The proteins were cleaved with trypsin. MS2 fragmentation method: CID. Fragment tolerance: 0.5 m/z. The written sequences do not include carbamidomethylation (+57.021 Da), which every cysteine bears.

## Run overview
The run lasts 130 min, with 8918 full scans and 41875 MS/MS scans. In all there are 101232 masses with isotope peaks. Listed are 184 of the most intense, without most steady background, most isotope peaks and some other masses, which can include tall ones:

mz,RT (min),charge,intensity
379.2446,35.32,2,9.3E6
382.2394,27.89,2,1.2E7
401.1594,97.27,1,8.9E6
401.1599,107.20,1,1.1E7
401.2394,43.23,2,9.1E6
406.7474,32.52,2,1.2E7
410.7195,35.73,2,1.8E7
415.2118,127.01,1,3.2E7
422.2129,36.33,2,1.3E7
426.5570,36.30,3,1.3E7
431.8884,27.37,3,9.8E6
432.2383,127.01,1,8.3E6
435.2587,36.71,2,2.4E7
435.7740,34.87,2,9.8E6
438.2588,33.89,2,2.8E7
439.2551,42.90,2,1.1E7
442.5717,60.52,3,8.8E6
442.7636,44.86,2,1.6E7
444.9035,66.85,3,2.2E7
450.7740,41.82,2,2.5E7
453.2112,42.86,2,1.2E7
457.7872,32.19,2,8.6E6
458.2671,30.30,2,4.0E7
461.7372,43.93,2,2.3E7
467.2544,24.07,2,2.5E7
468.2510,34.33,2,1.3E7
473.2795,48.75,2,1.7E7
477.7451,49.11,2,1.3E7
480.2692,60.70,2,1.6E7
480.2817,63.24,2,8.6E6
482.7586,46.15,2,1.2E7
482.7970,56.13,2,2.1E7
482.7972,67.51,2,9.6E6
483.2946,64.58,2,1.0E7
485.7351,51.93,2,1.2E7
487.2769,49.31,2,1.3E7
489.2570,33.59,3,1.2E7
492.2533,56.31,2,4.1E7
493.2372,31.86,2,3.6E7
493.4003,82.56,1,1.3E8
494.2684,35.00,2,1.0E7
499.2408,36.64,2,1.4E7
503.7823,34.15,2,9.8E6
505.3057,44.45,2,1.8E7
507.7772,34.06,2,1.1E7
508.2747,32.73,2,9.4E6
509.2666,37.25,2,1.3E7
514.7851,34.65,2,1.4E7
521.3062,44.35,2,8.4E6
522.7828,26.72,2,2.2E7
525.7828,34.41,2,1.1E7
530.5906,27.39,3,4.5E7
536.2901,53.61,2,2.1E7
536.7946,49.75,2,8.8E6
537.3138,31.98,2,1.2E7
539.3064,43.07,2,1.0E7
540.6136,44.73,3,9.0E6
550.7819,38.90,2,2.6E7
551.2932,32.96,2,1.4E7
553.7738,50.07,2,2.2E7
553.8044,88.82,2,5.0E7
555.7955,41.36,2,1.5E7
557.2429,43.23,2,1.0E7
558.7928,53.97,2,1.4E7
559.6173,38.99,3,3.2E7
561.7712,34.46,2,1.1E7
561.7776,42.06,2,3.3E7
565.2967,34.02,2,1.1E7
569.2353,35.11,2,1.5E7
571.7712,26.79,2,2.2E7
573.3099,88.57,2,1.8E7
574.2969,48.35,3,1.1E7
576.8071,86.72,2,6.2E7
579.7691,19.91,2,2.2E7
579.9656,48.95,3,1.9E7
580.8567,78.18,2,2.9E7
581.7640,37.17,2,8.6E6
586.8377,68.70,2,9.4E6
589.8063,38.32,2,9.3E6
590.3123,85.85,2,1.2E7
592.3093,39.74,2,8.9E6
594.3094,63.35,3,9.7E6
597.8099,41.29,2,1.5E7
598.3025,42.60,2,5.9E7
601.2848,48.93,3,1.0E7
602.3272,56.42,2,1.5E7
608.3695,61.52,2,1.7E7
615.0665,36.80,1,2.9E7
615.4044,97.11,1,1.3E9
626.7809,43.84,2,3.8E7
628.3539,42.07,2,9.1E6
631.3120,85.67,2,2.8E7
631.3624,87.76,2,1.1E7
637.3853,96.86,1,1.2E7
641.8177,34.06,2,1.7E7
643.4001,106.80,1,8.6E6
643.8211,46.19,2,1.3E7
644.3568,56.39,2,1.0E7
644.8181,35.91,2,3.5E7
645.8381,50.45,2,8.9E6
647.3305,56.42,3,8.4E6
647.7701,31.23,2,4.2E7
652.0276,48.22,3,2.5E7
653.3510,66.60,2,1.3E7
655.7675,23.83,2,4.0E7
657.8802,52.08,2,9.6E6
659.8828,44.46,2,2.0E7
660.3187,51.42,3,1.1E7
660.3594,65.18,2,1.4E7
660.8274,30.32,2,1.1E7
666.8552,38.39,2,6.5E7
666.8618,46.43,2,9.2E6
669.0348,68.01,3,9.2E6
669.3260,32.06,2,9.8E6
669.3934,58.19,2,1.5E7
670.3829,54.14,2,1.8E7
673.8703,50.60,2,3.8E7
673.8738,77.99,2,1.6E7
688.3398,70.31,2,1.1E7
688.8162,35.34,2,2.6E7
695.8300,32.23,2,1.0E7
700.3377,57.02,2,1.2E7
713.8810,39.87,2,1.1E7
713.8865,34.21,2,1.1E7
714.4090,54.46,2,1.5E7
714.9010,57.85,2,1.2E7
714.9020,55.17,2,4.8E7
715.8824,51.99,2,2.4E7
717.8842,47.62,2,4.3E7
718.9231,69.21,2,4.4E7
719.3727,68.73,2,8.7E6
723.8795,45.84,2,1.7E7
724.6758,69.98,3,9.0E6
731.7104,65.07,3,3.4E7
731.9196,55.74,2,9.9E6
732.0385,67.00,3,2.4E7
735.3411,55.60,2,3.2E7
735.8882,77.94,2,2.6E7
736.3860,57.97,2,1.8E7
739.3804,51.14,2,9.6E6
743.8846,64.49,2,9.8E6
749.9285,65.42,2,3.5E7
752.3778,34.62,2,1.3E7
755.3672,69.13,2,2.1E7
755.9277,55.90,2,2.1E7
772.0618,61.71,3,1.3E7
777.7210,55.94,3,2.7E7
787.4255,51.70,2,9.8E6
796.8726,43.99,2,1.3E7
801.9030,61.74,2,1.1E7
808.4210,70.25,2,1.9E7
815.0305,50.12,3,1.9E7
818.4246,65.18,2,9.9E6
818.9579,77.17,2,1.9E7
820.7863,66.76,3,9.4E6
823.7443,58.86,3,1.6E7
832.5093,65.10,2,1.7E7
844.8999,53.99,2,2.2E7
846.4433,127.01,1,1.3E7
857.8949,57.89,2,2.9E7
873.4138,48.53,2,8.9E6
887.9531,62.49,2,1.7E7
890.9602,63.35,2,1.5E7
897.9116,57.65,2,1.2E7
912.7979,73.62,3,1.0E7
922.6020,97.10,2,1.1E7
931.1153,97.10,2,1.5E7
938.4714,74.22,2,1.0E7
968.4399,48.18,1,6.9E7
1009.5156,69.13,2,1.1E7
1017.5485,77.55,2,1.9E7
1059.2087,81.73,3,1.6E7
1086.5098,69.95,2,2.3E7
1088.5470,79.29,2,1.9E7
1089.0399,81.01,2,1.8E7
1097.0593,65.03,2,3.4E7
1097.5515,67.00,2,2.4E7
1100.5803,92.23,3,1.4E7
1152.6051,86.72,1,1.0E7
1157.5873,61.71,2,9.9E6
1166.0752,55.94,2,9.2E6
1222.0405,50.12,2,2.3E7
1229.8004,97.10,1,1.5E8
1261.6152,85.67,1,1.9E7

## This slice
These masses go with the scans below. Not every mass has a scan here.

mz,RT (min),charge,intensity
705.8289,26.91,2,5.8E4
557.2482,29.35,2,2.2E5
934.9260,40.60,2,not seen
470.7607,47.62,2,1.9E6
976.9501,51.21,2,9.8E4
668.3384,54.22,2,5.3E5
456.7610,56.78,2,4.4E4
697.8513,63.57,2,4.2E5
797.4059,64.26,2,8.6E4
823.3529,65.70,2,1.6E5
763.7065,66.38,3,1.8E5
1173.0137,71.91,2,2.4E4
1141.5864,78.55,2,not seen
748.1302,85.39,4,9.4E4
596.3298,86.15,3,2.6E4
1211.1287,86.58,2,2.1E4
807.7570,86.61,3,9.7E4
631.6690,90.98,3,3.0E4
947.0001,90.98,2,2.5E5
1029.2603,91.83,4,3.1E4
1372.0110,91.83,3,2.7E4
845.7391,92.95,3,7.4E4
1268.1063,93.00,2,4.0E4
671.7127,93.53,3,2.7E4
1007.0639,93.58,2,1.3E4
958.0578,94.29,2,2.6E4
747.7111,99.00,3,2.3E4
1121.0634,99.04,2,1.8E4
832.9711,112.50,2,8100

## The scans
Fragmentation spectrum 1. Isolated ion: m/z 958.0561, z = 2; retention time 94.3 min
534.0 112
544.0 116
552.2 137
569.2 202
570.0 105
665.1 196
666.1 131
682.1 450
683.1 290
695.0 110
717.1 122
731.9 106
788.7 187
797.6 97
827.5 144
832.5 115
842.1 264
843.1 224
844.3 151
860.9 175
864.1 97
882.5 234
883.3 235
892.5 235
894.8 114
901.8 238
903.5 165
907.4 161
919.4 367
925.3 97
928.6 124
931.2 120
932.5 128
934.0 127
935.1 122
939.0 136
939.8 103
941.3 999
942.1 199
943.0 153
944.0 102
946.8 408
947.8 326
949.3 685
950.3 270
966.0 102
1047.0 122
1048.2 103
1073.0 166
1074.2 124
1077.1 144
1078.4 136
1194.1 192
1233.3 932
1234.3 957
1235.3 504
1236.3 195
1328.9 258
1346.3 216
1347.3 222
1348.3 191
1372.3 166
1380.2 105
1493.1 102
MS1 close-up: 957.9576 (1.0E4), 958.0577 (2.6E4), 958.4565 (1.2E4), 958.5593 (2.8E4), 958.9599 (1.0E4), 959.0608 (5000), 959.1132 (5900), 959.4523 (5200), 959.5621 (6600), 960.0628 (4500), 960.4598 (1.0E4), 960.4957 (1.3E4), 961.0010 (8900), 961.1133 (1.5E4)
Ion assignments: no ion series assigned
Rank 1: no confident match

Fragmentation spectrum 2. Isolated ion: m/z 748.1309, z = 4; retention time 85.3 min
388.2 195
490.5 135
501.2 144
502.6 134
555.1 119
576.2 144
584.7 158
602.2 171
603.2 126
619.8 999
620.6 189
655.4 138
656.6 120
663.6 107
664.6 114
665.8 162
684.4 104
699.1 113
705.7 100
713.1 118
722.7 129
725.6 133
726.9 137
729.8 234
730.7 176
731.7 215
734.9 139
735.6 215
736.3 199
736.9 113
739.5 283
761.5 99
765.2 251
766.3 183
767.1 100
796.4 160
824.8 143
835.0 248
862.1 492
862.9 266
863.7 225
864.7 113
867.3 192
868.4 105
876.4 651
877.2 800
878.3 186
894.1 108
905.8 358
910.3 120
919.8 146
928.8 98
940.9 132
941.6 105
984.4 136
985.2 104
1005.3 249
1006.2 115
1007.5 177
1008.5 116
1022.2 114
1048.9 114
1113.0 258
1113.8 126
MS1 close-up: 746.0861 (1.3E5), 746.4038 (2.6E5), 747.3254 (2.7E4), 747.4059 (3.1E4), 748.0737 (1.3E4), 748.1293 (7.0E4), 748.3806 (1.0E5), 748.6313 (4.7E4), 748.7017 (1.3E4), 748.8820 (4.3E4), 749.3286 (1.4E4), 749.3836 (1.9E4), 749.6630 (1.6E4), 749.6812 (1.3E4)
Ion assignments: {"388.2": "y3", "501.2": "y4", "555.1": "b10++", "602.2": "y5", "619.8": "b11++", "734.9": "y12++", "761.5": "b13++", "765.2": "y6", "835.0": "b14++", "876.4": "y14++", "877.2": "y7-NH3", "878.3": "y7-NH3 iso1", "919.8": "b16++", "940.9": "y15++", "984.4": "b17++", "1005.3": "y16++ or y8-NH3", "1022.2": "y8", "1113.0": "b19++"}
Rank 1: IFSHPDVLAEEPWFGIEQEYTLLQK, probability 0.99

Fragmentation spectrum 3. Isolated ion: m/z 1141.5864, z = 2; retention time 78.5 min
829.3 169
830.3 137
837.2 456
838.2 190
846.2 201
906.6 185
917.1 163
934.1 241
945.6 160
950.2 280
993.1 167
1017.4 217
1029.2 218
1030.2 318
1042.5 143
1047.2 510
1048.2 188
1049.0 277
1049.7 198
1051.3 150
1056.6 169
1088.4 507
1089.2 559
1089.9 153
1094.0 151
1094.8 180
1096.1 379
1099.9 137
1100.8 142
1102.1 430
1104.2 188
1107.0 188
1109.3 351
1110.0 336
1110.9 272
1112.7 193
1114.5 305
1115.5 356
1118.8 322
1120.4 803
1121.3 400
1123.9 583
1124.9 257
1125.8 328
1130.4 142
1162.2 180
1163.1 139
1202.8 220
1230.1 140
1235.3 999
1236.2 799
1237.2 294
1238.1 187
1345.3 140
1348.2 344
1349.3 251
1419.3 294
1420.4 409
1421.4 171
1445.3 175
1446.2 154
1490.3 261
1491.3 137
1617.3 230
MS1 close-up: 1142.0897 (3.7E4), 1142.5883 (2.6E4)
Ion assignments: {"837.2": "y8", "838.2": "y8 iso1", "846.2": "b9-NH3", "917.1": "b10-NH3", "934.1": "b10", "950.2": "y9", "1029.2": "b11-H2O", "1030.2": "b11-NH3", "1047.2": "b11", "1048.2": "b11 iso1", "1120.4": "y11", "1121.3": "y11 iso1", "1162.2": "b12", "1163.1": "b12 iso1", "1235.3": "y12", "1236.2": "y12 iso1", "1445.3": "b15", "1446.2": "b15 iso1"}
Rank 1: ALSEGGNYAAIN[+0.9840]GILGTANSLFK, probability 0.30; alternatively none of these, probability 0.70

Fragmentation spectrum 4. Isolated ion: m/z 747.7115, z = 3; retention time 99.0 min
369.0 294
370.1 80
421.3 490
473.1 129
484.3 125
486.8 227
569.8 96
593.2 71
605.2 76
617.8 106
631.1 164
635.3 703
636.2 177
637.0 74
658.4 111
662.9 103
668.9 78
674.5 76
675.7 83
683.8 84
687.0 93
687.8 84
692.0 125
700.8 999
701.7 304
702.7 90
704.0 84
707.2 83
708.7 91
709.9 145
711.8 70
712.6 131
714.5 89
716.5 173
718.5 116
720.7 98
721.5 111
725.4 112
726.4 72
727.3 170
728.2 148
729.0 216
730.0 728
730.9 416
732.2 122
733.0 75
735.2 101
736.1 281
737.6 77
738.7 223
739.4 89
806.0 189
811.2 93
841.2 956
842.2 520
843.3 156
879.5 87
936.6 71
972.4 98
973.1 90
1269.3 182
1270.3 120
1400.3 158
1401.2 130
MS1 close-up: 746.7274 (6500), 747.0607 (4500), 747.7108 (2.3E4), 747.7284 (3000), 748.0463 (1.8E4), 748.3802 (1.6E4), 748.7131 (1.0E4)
Ion assignments: {"369.0": "y3", "370.1": "y3 iso1", "421.3": "y7++", "486.8": "y8++", "569.8": "b11-H2O++", "631.1": "y5", "635.3": "b12++", "700.8": "b13++", "806.0": "b15++", "811.2": "a8", "841.2": "y7", "842.2": "y7 iso1", "879.5": "b16++", "936.6": "b17++", "972.4": "y8", "1269.3": "b12", "1270.3": "b12 iso1"}
Rank 1: ESPGGPWQFIGLMPLFDPPR, probability 0.90

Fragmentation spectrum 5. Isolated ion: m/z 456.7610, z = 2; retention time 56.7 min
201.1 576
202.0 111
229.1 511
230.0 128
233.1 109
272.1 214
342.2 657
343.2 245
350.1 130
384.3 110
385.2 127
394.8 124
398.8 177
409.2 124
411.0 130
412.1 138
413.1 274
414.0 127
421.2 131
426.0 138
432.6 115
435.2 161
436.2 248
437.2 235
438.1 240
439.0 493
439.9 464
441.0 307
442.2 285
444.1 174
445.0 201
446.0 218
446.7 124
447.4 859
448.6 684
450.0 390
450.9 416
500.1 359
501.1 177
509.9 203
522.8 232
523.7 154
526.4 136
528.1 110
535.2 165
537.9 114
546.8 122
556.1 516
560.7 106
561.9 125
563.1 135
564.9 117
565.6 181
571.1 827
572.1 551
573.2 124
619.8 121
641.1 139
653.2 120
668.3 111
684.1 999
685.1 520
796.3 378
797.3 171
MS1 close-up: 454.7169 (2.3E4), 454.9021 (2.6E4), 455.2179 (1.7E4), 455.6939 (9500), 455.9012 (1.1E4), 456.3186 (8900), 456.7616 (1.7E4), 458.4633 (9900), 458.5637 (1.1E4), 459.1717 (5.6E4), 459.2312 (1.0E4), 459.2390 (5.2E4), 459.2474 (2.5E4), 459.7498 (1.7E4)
Ion assignments: {"201.1": "a2", "229.1": "b2", "272.1": "y2", "342.2": "b3", "385.2": "y3", "413.1": "b4", "447.4": "parent-H2O++", "500.1": "y4", "528.1": "b5", "571.1": "y5", "641.1": "b6", "684.1": "y6", "685.1": "y6 iso1"}
Rank 1: DILADLPR, probability 0.99

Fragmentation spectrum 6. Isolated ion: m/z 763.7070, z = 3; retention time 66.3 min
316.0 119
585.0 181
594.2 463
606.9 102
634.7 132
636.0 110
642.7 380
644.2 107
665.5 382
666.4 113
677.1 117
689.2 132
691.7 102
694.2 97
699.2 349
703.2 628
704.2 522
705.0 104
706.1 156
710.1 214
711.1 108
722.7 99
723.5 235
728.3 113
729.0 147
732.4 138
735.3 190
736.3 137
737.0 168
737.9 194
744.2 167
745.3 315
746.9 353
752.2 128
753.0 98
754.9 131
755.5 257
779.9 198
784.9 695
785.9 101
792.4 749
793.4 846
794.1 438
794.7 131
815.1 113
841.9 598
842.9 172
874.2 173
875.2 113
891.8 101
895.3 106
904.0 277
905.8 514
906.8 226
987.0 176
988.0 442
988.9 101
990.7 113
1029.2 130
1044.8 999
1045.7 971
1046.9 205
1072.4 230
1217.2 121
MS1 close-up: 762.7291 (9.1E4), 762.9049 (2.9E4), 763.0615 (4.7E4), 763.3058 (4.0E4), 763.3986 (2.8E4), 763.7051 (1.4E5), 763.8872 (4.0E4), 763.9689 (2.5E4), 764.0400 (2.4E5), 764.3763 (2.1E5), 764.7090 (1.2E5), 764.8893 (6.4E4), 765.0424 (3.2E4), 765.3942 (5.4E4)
Ion assignments: no ion series assigned
Rank 1: none found

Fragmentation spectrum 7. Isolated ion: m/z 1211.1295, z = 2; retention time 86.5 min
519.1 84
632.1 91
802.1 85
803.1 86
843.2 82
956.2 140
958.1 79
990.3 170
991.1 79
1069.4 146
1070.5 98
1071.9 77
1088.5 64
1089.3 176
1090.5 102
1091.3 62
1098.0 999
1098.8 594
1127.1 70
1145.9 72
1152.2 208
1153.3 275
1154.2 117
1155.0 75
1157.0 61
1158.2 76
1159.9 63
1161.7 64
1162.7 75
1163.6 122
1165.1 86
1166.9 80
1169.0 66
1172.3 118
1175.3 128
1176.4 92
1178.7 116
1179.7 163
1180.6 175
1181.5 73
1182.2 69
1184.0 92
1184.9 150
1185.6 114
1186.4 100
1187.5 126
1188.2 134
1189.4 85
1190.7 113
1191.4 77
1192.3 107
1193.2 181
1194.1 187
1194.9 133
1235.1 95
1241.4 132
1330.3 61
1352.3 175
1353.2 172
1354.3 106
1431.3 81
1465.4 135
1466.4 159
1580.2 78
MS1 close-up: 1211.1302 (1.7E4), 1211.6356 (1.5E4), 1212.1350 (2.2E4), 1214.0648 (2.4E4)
Ion assignments: {"519.1": "y4", "632.1": "y5", "802.1": "y7", "843.2": "b8", "956.2": "b9", "990.3": "y9", "991.1": "y9 iso1", "1069.4": "b10", "1070.5": "b10 iso1", "1098.0": "y20++", "1330.3": "b12", "1352.3": "y12", "1353.2": "y12 iso1", "1431.3": "b13", "1465.4": "y13"}
Rank 1: IIPTDSSEILFNTSTGLIEGWK, probability 0.90

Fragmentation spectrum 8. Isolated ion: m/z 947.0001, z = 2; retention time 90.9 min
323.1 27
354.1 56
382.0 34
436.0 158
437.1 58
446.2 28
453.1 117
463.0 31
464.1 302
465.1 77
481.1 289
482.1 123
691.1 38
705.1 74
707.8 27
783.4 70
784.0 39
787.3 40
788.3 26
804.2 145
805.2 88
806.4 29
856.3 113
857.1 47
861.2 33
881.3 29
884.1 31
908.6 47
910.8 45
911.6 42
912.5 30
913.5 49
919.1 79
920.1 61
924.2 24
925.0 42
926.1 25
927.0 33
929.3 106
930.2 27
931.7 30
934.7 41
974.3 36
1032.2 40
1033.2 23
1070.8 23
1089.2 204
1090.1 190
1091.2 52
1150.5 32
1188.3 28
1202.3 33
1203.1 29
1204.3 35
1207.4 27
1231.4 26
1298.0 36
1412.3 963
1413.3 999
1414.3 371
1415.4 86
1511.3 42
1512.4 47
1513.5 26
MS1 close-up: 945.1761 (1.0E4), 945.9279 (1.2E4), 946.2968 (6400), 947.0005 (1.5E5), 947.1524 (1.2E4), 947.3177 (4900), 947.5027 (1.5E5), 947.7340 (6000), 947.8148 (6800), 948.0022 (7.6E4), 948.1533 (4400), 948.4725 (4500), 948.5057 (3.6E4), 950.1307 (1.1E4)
Ion assignments: {"382.0": "b4", "453.1": "a5", "463.0": "b5-H2O", "464.1": "b5-NH3", "465.1": "b5-NH3 iso1", "481.1": "b5", "482.1": "b5 iso1", "691.1": "b7", "705.1": "y5", "787.3": "b8-NH3", "788.3": "b8-NH3 iso1", "804.2": "b8 or y6", "856.3": "b16++", "861.2": "b9", "919.1": "y7", "974.3": "b10", "1032.2": "y8", "1033.2": "y8 iso1", "1089.2": "y9", "1188.3": "b12", "1202.3": "y10", "1412.3": "y12", "1413.3": "y12 iso1"}
Rank 1: GPNLVPLLGIDVWEHAY, probability 0.98

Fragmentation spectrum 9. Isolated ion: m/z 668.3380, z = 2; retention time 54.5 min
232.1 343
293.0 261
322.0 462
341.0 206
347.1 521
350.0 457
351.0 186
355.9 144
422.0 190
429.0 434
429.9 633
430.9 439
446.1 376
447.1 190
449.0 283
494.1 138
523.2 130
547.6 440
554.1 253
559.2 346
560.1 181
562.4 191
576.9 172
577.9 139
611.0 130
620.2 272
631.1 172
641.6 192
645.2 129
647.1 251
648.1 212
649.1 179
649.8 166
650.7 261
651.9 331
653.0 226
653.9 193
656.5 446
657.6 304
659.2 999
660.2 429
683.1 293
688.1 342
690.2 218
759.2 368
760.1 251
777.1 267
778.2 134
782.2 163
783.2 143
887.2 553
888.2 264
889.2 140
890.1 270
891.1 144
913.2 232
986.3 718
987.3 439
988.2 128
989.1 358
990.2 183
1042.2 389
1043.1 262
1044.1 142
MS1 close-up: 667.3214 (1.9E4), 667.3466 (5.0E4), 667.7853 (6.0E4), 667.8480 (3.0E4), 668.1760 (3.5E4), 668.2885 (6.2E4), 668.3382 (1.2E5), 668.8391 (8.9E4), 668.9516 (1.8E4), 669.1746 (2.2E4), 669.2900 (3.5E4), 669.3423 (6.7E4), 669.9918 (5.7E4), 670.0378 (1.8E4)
Ion assignments: {"232.1": "y2", "322.0": "a2", "347.1": "y3", "350.0": "b2", "446.1": "y4", "449.0": "b3", "559.2": "y5", "576.9": "b4", "631.1": "b5-NH3", "659.2": "parent-H2O++", "688.1": "y6", "759.2": "y7", "777.1": "b6", "778.2": "b6 iso1", "887.2": "y8", "888.2": "y8 iso1", "890.1": "b7", "891.1": "b7 iso1", "986.3": "y9", "987.3": "y9 iso1"}
Rank 1: WYVQAELVN[+0.9840]GR, probability 0.98

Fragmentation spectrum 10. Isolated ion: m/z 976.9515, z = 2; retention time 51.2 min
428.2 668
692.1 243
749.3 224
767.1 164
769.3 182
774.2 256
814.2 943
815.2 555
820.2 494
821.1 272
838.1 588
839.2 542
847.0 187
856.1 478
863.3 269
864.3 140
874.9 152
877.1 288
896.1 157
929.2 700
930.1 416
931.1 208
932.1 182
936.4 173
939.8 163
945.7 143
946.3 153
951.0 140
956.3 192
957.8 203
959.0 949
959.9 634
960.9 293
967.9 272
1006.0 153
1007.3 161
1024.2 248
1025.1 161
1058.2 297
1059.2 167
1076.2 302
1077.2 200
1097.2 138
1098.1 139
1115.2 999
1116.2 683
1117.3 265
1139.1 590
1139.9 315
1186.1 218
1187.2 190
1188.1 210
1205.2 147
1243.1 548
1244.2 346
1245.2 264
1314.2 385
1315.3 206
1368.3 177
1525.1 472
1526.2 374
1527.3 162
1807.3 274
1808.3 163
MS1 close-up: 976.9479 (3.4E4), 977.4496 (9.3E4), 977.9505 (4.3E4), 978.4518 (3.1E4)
Ion assignments: {"428.2": "y4", "692.1": "b7-H2O", "767.1": "b8", "814.2": "y8", "815.2": "y8 iso1", "820.2": "b9-H2O", "821.1": "b9-H2O iso1", "838.1": "b9", "874.9": "y18++", "877.1": "b10-H2O", "929.2": "y9", "930.1": "y9 iso1", "967.9": "parent-H2O++", "1006.0": "b11-H2O", "1024.2": "b11", "1025.1": "b11 iso1", "1058.2": "y10", "1059.2": "y10 iso1", "1097.2": "y11-H2O", "1098.1": "y11-NH3", "1115.2": "y11", "1116.2": "y11 iso1", "1139.1": "b12", "1139.9": "b12 iso1", "1186.1": "y12", "1187.2": "y12 iso1", "1243.1": "y13", "1244.2": "y13 iso1", "1314.2": "y14", "1315.3": "y14 iso1", "1525.1": "b16", "1526.2": "b16 iso1"}
Rank 1: GFAFSEAGAGEDPSSDPAIK, probability 0.99

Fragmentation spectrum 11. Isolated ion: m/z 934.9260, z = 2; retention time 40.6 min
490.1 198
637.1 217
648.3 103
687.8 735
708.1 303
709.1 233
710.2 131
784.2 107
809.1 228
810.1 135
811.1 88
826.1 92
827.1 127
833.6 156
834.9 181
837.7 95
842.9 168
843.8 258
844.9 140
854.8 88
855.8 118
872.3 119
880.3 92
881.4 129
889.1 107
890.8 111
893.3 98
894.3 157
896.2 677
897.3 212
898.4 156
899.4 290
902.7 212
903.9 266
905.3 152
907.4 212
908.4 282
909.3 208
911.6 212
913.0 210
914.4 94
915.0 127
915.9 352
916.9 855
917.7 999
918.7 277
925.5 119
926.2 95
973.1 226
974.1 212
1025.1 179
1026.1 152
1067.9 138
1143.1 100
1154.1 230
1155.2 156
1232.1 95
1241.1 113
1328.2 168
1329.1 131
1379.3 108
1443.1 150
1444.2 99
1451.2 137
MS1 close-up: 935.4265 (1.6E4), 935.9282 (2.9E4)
Ion assignments: {"490.1": "y4", "637.1": "y5", "708.1": "y6", "809.1": "y7", "810.1": "y7 iso1", "842.9": "y15++", "896.2": "y8", "897.3": "y8 iso1", "899.4": "y16++"}
Rank 1: ALQLDSSEESTAM[+15.9949]DVEK, probability 0.99

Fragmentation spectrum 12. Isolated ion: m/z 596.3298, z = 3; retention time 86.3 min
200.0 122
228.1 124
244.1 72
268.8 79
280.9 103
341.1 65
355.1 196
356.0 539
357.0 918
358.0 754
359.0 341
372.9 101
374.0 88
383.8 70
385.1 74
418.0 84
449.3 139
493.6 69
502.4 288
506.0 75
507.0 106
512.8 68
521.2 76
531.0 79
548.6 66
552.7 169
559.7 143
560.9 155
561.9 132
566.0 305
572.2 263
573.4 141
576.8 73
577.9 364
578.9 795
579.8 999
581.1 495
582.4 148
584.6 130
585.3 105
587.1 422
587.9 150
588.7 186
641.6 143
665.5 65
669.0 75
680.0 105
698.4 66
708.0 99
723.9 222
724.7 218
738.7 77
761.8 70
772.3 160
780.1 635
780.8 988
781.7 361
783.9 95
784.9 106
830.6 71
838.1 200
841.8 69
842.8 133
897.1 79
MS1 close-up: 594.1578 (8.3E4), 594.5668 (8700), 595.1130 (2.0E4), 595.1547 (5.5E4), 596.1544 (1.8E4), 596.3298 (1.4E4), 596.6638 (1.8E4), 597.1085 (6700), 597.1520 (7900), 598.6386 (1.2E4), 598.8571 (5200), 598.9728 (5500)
Ion assignments: {"200.0": "a2", "228.1": "b2", "244.1": "y2", "449.3": "y7++", "502.4": "b9++", "559.7": "b10++", "641.6": "b11++", "723.9": "y12++", "772.3": "b13++", "780.8": "y13++"}
Rank 1: NLLSLHVLLDYFDPK, probability 0.99

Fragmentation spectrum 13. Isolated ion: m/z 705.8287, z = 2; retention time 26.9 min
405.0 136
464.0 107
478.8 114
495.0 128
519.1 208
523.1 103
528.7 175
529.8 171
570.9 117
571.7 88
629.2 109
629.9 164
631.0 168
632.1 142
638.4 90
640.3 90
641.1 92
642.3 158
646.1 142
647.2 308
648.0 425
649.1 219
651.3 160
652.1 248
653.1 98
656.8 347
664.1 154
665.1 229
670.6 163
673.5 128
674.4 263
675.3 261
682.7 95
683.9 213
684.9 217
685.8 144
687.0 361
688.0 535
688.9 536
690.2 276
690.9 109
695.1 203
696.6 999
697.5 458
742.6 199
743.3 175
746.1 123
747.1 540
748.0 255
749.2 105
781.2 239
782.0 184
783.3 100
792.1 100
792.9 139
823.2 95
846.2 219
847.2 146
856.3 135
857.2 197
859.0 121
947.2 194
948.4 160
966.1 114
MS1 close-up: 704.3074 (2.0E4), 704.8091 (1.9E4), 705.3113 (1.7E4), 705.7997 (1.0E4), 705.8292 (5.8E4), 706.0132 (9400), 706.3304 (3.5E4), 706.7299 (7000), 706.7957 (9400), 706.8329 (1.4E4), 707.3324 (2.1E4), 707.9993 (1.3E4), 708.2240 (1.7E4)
Ion assignments: {"405.0": "y3", "464.0": "b4", "519.1": "y4", "631.0": "y5-NH3", "648.0": "y5", "649.1": "y5 iso1", "664.1": "b6", "696.6": "parent-H2O++", "746.1": "b7-NH3", "747.1": "y6", "748.0": "y6 iso1", "846.2": "y7", "847.2": "y7 iso1", "947.2": "y8"}
Rank 1: YGNETVVENTER, probability 0.99

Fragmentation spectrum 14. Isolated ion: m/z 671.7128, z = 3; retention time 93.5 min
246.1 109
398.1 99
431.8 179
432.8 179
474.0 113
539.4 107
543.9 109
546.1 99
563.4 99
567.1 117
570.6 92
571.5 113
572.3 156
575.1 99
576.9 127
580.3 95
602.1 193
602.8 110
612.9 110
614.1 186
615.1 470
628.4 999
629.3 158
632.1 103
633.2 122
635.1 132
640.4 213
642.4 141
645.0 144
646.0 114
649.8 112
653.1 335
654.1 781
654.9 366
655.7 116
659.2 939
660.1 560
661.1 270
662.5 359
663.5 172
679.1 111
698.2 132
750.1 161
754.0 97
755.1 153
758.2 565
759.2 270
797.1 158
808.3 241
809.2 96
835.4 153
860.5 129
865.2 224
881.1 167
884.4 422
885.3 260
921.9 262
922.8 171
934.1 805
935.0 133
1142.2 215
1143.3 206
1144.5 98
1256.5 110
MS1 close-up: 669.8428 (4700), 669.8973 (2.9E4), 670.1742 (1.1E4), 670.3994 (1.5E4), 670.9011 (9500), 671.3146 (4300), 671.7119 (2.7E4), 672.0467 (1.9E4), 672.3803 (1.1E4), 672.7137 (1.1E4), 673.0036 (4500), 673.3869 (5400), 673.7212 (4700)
Ion assignments: {"246.1": "y2", "398.1": "b4", "474.0": "y4", "567.1": "y11++", "602.1": "y5", "628.4": "b13++", "632.1": "y12++", "659.2": "y6", "679.1": "b7", "750.1": "b8", "758.2": "y7", "759.2": "y7 iso1", "808.3": "y16++", "865.2": "y17++", "881.1": "b9", "884.4": "b18++", "921.9": "y18++", "934.1": "b19++"}
Rank 1: AVLNPIAAMFGGIVGQEVVK, probability 0.99

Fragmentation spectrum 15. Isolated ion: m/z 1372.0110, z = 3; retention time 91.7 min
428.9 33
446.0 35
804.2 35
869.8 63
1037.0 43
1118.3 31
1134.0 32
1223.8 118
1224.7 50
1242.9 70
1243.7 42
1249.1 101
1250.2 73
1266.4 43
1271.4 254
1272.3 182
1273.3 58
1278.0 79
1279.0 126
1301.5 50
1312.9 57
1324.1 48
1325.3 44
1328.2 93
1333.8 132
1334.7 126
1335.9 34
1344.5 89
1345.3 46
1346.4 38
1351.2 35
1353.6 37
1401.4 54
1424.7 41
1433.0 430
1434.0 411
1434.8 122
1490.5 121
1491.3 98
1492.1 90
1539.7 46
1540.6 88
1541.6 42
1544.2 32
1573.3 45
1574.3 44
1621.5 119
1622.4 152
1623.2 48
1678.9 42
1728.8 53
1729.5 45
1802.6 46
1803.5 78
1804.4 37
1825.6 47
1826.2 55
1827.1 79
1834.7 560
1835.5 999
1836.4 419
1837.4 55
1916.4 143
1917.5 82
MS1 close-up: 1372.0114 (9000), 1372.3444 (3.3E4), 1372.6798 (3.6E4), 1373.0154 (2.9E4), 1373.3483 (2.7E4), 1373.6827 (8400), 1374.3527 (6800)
Ion assignments: {"1037.0": "y19++", "1223.8": "y34+++", "1271.4": "y24++", "1328.2": "y25++", "1433.0": "y27++", "1490.5": "y28++", "1540.6": "y29++", "1728.8": "y32++", "1834.7": "y34++", "1916.4": "y35++"}
Rank 1: NPAYPDTLYVDPLIGPDTVSTM[+15.9949]PDQALLAFIDHGTPSR, probability 0.90

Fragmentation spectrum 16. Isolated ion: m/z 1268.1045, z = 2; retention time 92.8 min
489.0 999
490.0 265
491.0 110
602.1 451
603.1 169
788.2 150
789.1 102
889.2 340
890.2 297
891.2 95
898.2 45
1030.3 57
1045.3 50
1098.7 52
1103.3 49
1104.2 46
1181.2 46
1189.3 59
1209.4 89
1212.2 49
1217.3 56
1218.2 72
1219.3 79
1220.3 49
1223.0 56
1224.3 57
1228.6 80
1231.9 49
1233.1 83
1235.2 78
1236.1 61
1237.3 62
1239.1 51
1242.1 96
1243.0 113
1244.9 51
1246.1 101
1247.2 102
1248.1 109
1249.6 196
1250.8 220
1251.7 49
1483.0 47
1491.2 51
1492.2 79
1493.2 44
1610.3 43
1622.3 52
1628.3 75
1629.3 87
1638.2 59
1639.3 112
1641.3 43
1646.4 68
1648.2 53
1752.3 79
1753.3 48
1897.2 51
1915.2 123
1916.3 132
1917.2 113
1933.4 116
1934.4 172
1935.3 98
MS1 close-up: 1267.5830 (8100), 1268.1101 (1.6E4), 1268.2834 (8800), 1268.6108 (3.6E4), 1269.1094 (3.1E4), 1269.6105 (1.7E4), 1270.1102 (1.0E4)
Ion assignments: {"489.0": "y4", "490.0": "y4 iso1", "602.1": "y5", "788.2": "y6", "889.2": "y7", "1103.3": "y9", "1247.2": "y11"}
Rank 1: YFNPVYLFDEGSTITWIPCGR, probability 0.90

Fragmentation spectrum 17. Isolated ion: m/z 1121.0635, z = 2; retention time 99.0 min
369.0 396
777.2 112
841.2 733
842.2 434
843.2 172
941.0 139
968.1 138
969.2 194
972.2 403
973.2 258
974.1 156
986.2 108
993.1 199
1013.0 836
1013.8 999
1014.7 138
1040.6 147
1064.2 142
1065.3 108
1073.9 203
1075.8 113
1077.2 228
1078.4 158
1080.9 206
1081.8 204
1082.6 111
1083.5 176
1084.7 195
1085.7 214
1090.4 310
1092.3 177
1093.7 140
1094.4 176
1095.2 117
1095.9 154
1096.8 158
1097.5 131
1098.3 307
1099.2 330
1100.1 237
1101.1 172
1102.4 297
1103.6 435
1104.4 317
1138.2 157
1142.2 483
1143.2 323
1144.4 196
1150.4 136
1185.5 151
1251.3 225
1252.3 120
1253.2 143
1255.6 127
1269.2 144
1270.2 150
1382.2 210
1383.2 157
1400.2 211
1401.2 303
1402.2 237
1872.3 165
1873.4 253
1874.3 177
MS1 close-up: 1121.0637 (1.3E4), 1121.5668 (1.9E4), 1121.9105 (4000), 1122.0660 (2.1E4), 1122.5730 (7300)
The same neutral mass as scan 4, at another charge and at about the same time. The peaks in common include scan 4's b12, y3, y7 and y8.
Ion assignments: {"369.0": "y3", "841.2": "y7", "842.2": "y7 iso1", "968.1": "b9-H2O", "969.2": "b9-NH3", "972.2": "y8", "973.2": "y8 iso1", "986.2": "b9", "1013.0": "y18++", "1099.2": "b10", "1100.1": "b10 iso1", "1138.2": "b11-H2O", "1142.2": "y10", "1143.2": "y10 iso1", "1251.3": "b12-H2O", "1252.3": "b12-H2O iso1", "1255.6": "y11", "1269.2": "b12"}
Rank 1: ESPGGPWQFIGLMPLFDPPR, probability 0.90

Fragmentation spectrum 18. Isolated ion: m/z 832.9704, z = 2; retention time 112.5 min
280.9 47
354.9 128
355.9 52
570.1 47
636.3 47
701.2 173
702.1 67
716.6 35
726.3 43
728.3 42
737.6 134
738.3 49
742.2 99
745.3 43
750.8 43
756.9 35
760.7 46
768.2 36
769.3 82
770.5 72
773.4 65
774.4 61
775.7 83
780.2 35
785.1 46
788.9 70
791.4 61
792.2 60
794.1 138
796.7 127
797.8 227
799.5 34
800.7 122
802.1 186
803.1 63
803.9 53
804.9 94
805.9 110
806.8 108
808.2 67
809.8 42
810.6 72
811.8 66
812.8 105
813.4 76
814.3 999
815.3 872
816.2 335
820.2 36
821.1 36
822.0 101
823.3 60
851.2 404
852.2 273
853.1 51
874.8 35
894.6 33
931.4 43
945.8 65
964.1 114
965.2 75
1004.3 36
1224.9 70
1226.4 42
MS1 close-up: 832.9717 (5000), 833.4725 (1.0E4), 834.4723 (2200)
Ion assignments: {"701.2": "b6", "702.1": "b6 iso1", "814.3": "b7", "851.2": "y8", "852.2": "y8 iso1", "964.1": "y9 or b9-H2O"}
Rank 1: VLPMFLLPALSSLTY, probability 0.25; alternatively none of these, probability 0.75

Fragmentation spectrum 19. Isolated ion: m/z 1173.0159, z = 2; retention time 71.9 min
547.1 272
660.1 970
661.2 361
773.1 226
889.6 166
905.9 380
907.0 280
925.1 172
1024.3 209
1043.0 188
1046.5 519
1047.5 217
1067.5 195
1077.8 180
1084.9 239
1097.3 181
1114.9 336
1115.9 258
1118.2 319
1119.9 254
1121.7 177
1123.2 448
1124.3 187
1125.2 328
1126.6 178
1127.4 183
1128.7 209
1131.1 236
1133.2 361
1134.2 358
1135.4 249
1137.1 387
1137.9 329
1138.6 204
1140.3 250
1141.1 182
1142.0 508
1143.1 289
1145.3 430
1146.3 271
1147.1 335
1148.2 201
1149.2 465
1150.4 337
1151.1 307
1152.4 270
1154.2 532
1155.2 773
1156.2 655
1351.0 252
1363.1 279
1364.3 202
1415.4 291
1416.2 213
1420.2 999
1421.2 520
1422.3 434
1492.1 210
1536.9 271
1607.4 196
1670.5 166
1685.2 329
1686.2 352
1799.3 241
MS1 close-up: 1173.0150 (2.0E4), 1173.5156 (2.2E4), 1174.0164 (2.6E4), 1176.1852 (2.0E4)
Ion assignments: {"547.1": "y4", "660.1": "y5", "661.2": "y5 iso1", "773.1": "y6", "925.1": "b8", "1046.5": "y8", "1047.5": "y8 iso1", "1097.3": "b10", "1133.2": "y9", "1363.1": "y11", "1364.3": "y11 iso1", "1420.2": "y12", "1421.2": "y12 iso1", "1685.2": "b15", "1686.2": "b15 iso1"}
Rank 1: SSQEFCSVGDDSCLILWDAR, probability 0.90

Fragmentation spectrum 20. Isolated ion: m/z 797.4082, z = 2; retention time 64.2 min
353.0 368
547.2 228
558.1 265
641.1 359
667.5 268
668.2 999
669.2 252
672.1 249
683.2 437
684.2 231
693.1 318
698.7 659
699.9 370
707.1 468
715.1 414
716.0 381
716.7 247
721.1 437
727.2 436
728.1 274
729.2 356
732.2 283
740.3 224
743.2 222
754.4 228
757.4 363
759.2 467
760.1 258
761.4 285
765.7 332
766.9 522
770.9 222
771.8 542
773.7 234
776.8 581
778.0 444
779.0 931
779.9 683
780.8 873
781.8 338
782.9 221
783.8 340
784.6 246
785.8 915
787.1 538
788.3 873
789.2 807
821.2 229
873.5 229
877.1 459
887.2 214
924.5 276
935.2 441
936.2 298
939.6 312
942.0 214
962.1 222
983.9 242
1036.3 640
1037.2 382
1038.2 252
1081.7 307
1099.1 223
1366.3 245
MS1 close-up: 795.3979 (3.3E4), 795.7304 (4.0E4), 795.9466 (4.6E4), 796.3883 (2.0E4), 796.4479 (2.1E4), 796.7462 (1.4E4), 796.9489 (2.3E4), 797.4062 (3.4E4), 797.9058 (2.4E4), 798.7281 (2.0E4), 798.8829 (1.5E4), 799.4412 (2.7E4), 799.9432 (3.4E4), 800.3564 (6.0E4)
Ion assignments: {"547.2": "y5", "558.1": "b5", "641.1": "b6-H2O", "683.2": "y12++", "707.1": "y6", "788.3": "parent-H2O++", "887.2": "b8", "935.2": "y8", "936.2": "y8 iso1", "1036.3": "y9", "1037.2": "y9 iso1"}
Rank 1: VESELTDICSSILK, probability 0.30; alternatively none of these, probability 0.70

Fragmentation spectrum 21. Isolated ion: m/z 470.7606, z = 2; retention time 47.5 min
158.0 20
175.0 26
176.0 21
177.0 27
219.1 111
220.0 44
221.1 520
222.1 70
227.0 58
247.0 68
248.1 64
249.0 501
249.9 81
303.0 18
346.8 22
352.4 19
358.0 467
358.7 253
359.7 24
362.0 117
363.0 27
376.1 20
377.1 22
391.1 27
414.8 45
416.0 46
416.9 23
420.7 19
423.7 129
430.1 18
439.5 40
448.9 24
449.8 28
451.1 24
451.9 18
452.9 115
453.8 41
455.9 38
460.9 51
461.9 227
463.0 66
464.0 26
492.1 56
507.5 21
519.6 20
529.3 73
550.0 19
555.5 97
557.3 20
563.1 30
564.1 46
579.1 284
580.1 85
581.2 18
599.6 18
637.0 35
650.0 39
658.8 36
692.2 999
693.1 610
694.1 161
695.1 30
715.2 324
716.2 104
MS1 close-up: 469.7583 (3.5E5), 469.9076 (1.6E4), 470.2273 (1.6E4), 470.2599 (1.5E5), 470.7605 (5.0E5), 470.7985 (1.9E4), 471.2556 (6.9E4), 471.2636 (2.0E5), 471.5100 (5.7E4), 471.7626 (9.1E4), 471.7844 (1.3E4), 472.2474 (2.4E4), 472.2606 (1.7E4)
Ion assignments: {"221.1": "a2", "249.0": "b2", "362.0": "b3", "363.0": "b3 iso1", "391.1": "y3", "461.9": "parent-H2O++", "492.1": "y4", "579.1": "y5", "580.1": "y5 iso1", "692.2": "y6"}
Rank 1: TFISTPFK, probability 0.30; alternatively none of these, probability 0.70

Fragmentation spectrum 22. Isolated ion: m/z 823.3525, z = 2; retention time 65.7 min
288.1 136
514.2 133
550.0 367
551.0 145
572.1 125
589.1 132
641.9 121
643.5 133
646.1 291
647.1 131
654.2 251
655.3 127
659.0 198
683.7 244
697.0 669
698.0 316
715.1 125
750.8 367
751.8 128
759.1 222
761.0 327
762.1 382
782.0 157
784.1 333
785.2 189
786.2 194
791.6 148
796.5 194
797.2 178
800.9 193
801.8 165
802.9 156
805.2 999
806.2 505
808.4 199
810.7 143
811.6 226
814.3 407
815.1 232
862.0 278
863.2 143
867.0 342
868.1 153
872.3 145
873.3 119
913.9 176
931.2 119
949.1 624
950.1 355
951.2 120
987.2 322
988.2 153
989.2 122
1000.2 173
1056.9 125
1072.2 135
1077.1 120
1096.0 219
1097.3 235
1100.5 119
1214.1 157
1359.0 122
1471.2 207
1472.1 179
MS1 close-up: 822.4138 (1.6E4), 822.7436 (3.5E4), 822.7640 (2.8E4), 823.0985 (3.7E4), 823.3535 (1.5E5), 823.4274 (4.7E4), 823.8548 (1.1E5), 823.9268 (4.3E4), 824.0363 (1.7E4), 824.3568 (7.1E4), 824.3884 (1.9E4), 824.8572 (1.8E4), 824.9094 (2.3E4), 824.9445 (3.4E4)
Ion assignments: {"288.1": "y2", "550.0": "b5", "551.0": "b5 iso1", "589.1": "y5", "646.1": "y6", "647.1": "y6 iso1", "697.0": "b6", "698.0": "b6 iso1", "715.1": "y13++", "761.0": "y7", "784.1": "b7", "785.2": "b7 iso1", "814.3": "parent-H2O++", "862.0": "y8", "867.0": "b8-H2O", "868.1": "b8-H2O iso1", "931.2": "y9-H2O", "949.1": "y9", "950.1": "y9 iso1", "1000.2": "b9", "1056.9": "b10", "1096.0": "b11-H2O or y10", "1471.2": "b14", "1472.1": "b14 iso1"}
Rank 1: [+42.0106]-SSFDAFSTDGGDELR, probability 0.99

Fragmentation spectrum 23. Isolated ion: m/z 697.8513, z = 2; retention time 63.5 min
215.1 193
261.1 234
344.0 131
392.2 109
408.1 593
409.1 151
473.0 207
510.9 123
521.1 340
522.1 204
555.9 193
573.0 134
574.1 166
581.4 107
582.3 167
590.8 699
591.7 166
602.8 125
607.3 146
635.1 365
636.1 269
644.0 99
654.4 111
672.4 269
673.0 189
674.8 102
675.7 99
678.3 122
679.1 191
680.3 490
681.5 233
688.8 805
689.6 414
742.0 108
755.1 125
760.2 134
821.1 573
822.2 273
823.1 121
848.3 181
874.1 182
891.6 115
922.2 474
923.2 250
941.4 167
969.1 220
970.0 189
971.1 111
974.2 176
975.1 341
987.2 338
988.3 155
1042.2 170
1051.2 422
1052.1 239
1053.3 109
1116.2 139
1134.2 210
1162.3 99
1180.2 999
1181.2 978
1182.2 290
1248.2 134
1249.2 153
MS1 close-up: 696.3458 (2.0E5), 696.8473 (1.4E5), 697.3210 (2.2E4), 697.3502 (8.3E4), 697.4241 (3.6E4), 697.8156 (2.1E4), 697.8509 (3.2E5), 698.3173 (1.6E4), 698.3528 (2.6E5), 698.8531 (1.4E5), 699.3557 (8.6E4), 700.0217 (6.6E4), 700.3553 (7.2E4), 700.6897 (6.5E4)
Ion assignments: {"215.1": "b2", "261.1": "y2", "344.0": "b3", "408.1": "y3", "409.1": "y3 iso1", "473.0": "b4", "521.1": "y4", "555.9": "b5-H2O", "574.1": "b5", "590.8": "y9++", "635.1": "y5", "688.8": "parent-H2O++", "742.0": "b6-H2O", "760.2": "b6", "821.1": "y6", "822.2": "y6 iso1", "874.1": "b7", "922.2": "y7", "923.2": "y7 iso1", "969.1": "b8-H2O", "987.2": "b8", "988.3": "b8 iso1", "1051.2": "y8", "1052.1": "y8 iso1", "1116.2": "b9-H2O", "1134.2": "b9", "1162.3": "y9-H2O", "1180.2": "y9", "1248.2": "b10"}
Rank 1: TIEQ[+0.9840]TWNLFNK, probability 0.98

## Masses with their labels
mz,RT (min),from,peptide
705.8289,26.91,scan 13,YGNETVVENTER
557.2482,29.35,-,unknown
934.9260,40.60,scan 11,ALQLDSSEESTAM[+15.9949]DVEK
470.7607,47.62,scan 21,TFISTPFK (only a guess)
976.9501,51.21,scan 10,GFAFSEAGAGEDPSSDPAIK
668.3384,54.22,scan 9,WYVQAELVN[+0.9840]GR
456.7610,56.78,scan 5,DILADLPR
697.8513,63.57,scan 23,TIEQ[+0.9840]TWNLFNK
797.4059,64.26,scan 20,VESELTDICSSILK (only a guess)
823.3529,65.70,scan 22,[+42.0106]-SSFDAFSTDGGDELR
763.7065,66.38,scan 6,unknown
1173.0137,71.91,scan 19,SSQEFCSVGDDSCLILWDAR
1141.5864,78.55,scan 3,ALSEGGNYAAIN[+0.9840]GILGTANSLFK (only a guess)
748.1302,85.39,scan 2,IFSHPDVLAEEPWFGIEQEYTLLQK
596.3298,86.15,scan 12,NLLSLHVLLDYFDPK
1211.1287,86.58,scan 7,IIPTDSSEILFNTSTGLIEGWK
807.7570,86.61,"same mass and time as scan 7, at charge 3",IIPTDSSEILFNTSTGLIEGWK
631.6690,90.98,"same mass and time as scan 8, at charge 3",GPNLVPLLGIDVWEHAY
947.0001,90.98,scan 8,GPNLVPLLGIDVWEHAY
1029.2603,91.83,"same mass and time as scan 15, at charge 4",NPAYPDTLYVDPLIGPDTVSTM[+15.9949]PDQALLAFIDHGTPSR
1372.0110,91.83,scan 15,NPAYPDTLYVDPLIGPDTVSTM[+15.9949]PDQALLAFIDHGTPSR
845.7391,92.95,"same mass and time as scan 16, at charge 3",YFNPVYLFDEGSTITWIPCGR
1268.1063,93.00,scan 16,YFNPVYLFDEGSTITWIPCGR
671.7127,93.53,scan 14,AVLNPIAAMFGGIVGQEVVK
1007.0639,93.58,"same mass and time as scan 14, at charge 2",AVLNPIAAMFGGIVGQEVVK
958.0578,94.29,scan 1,unknown
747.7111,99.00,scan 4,ESPGGPWQFIGLMPLFDPPR
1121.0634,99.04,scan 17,ESPGGPWQFIGLMPLFDPPR
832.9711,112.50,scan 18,VLPMFLLPALSSLTY (only a guess)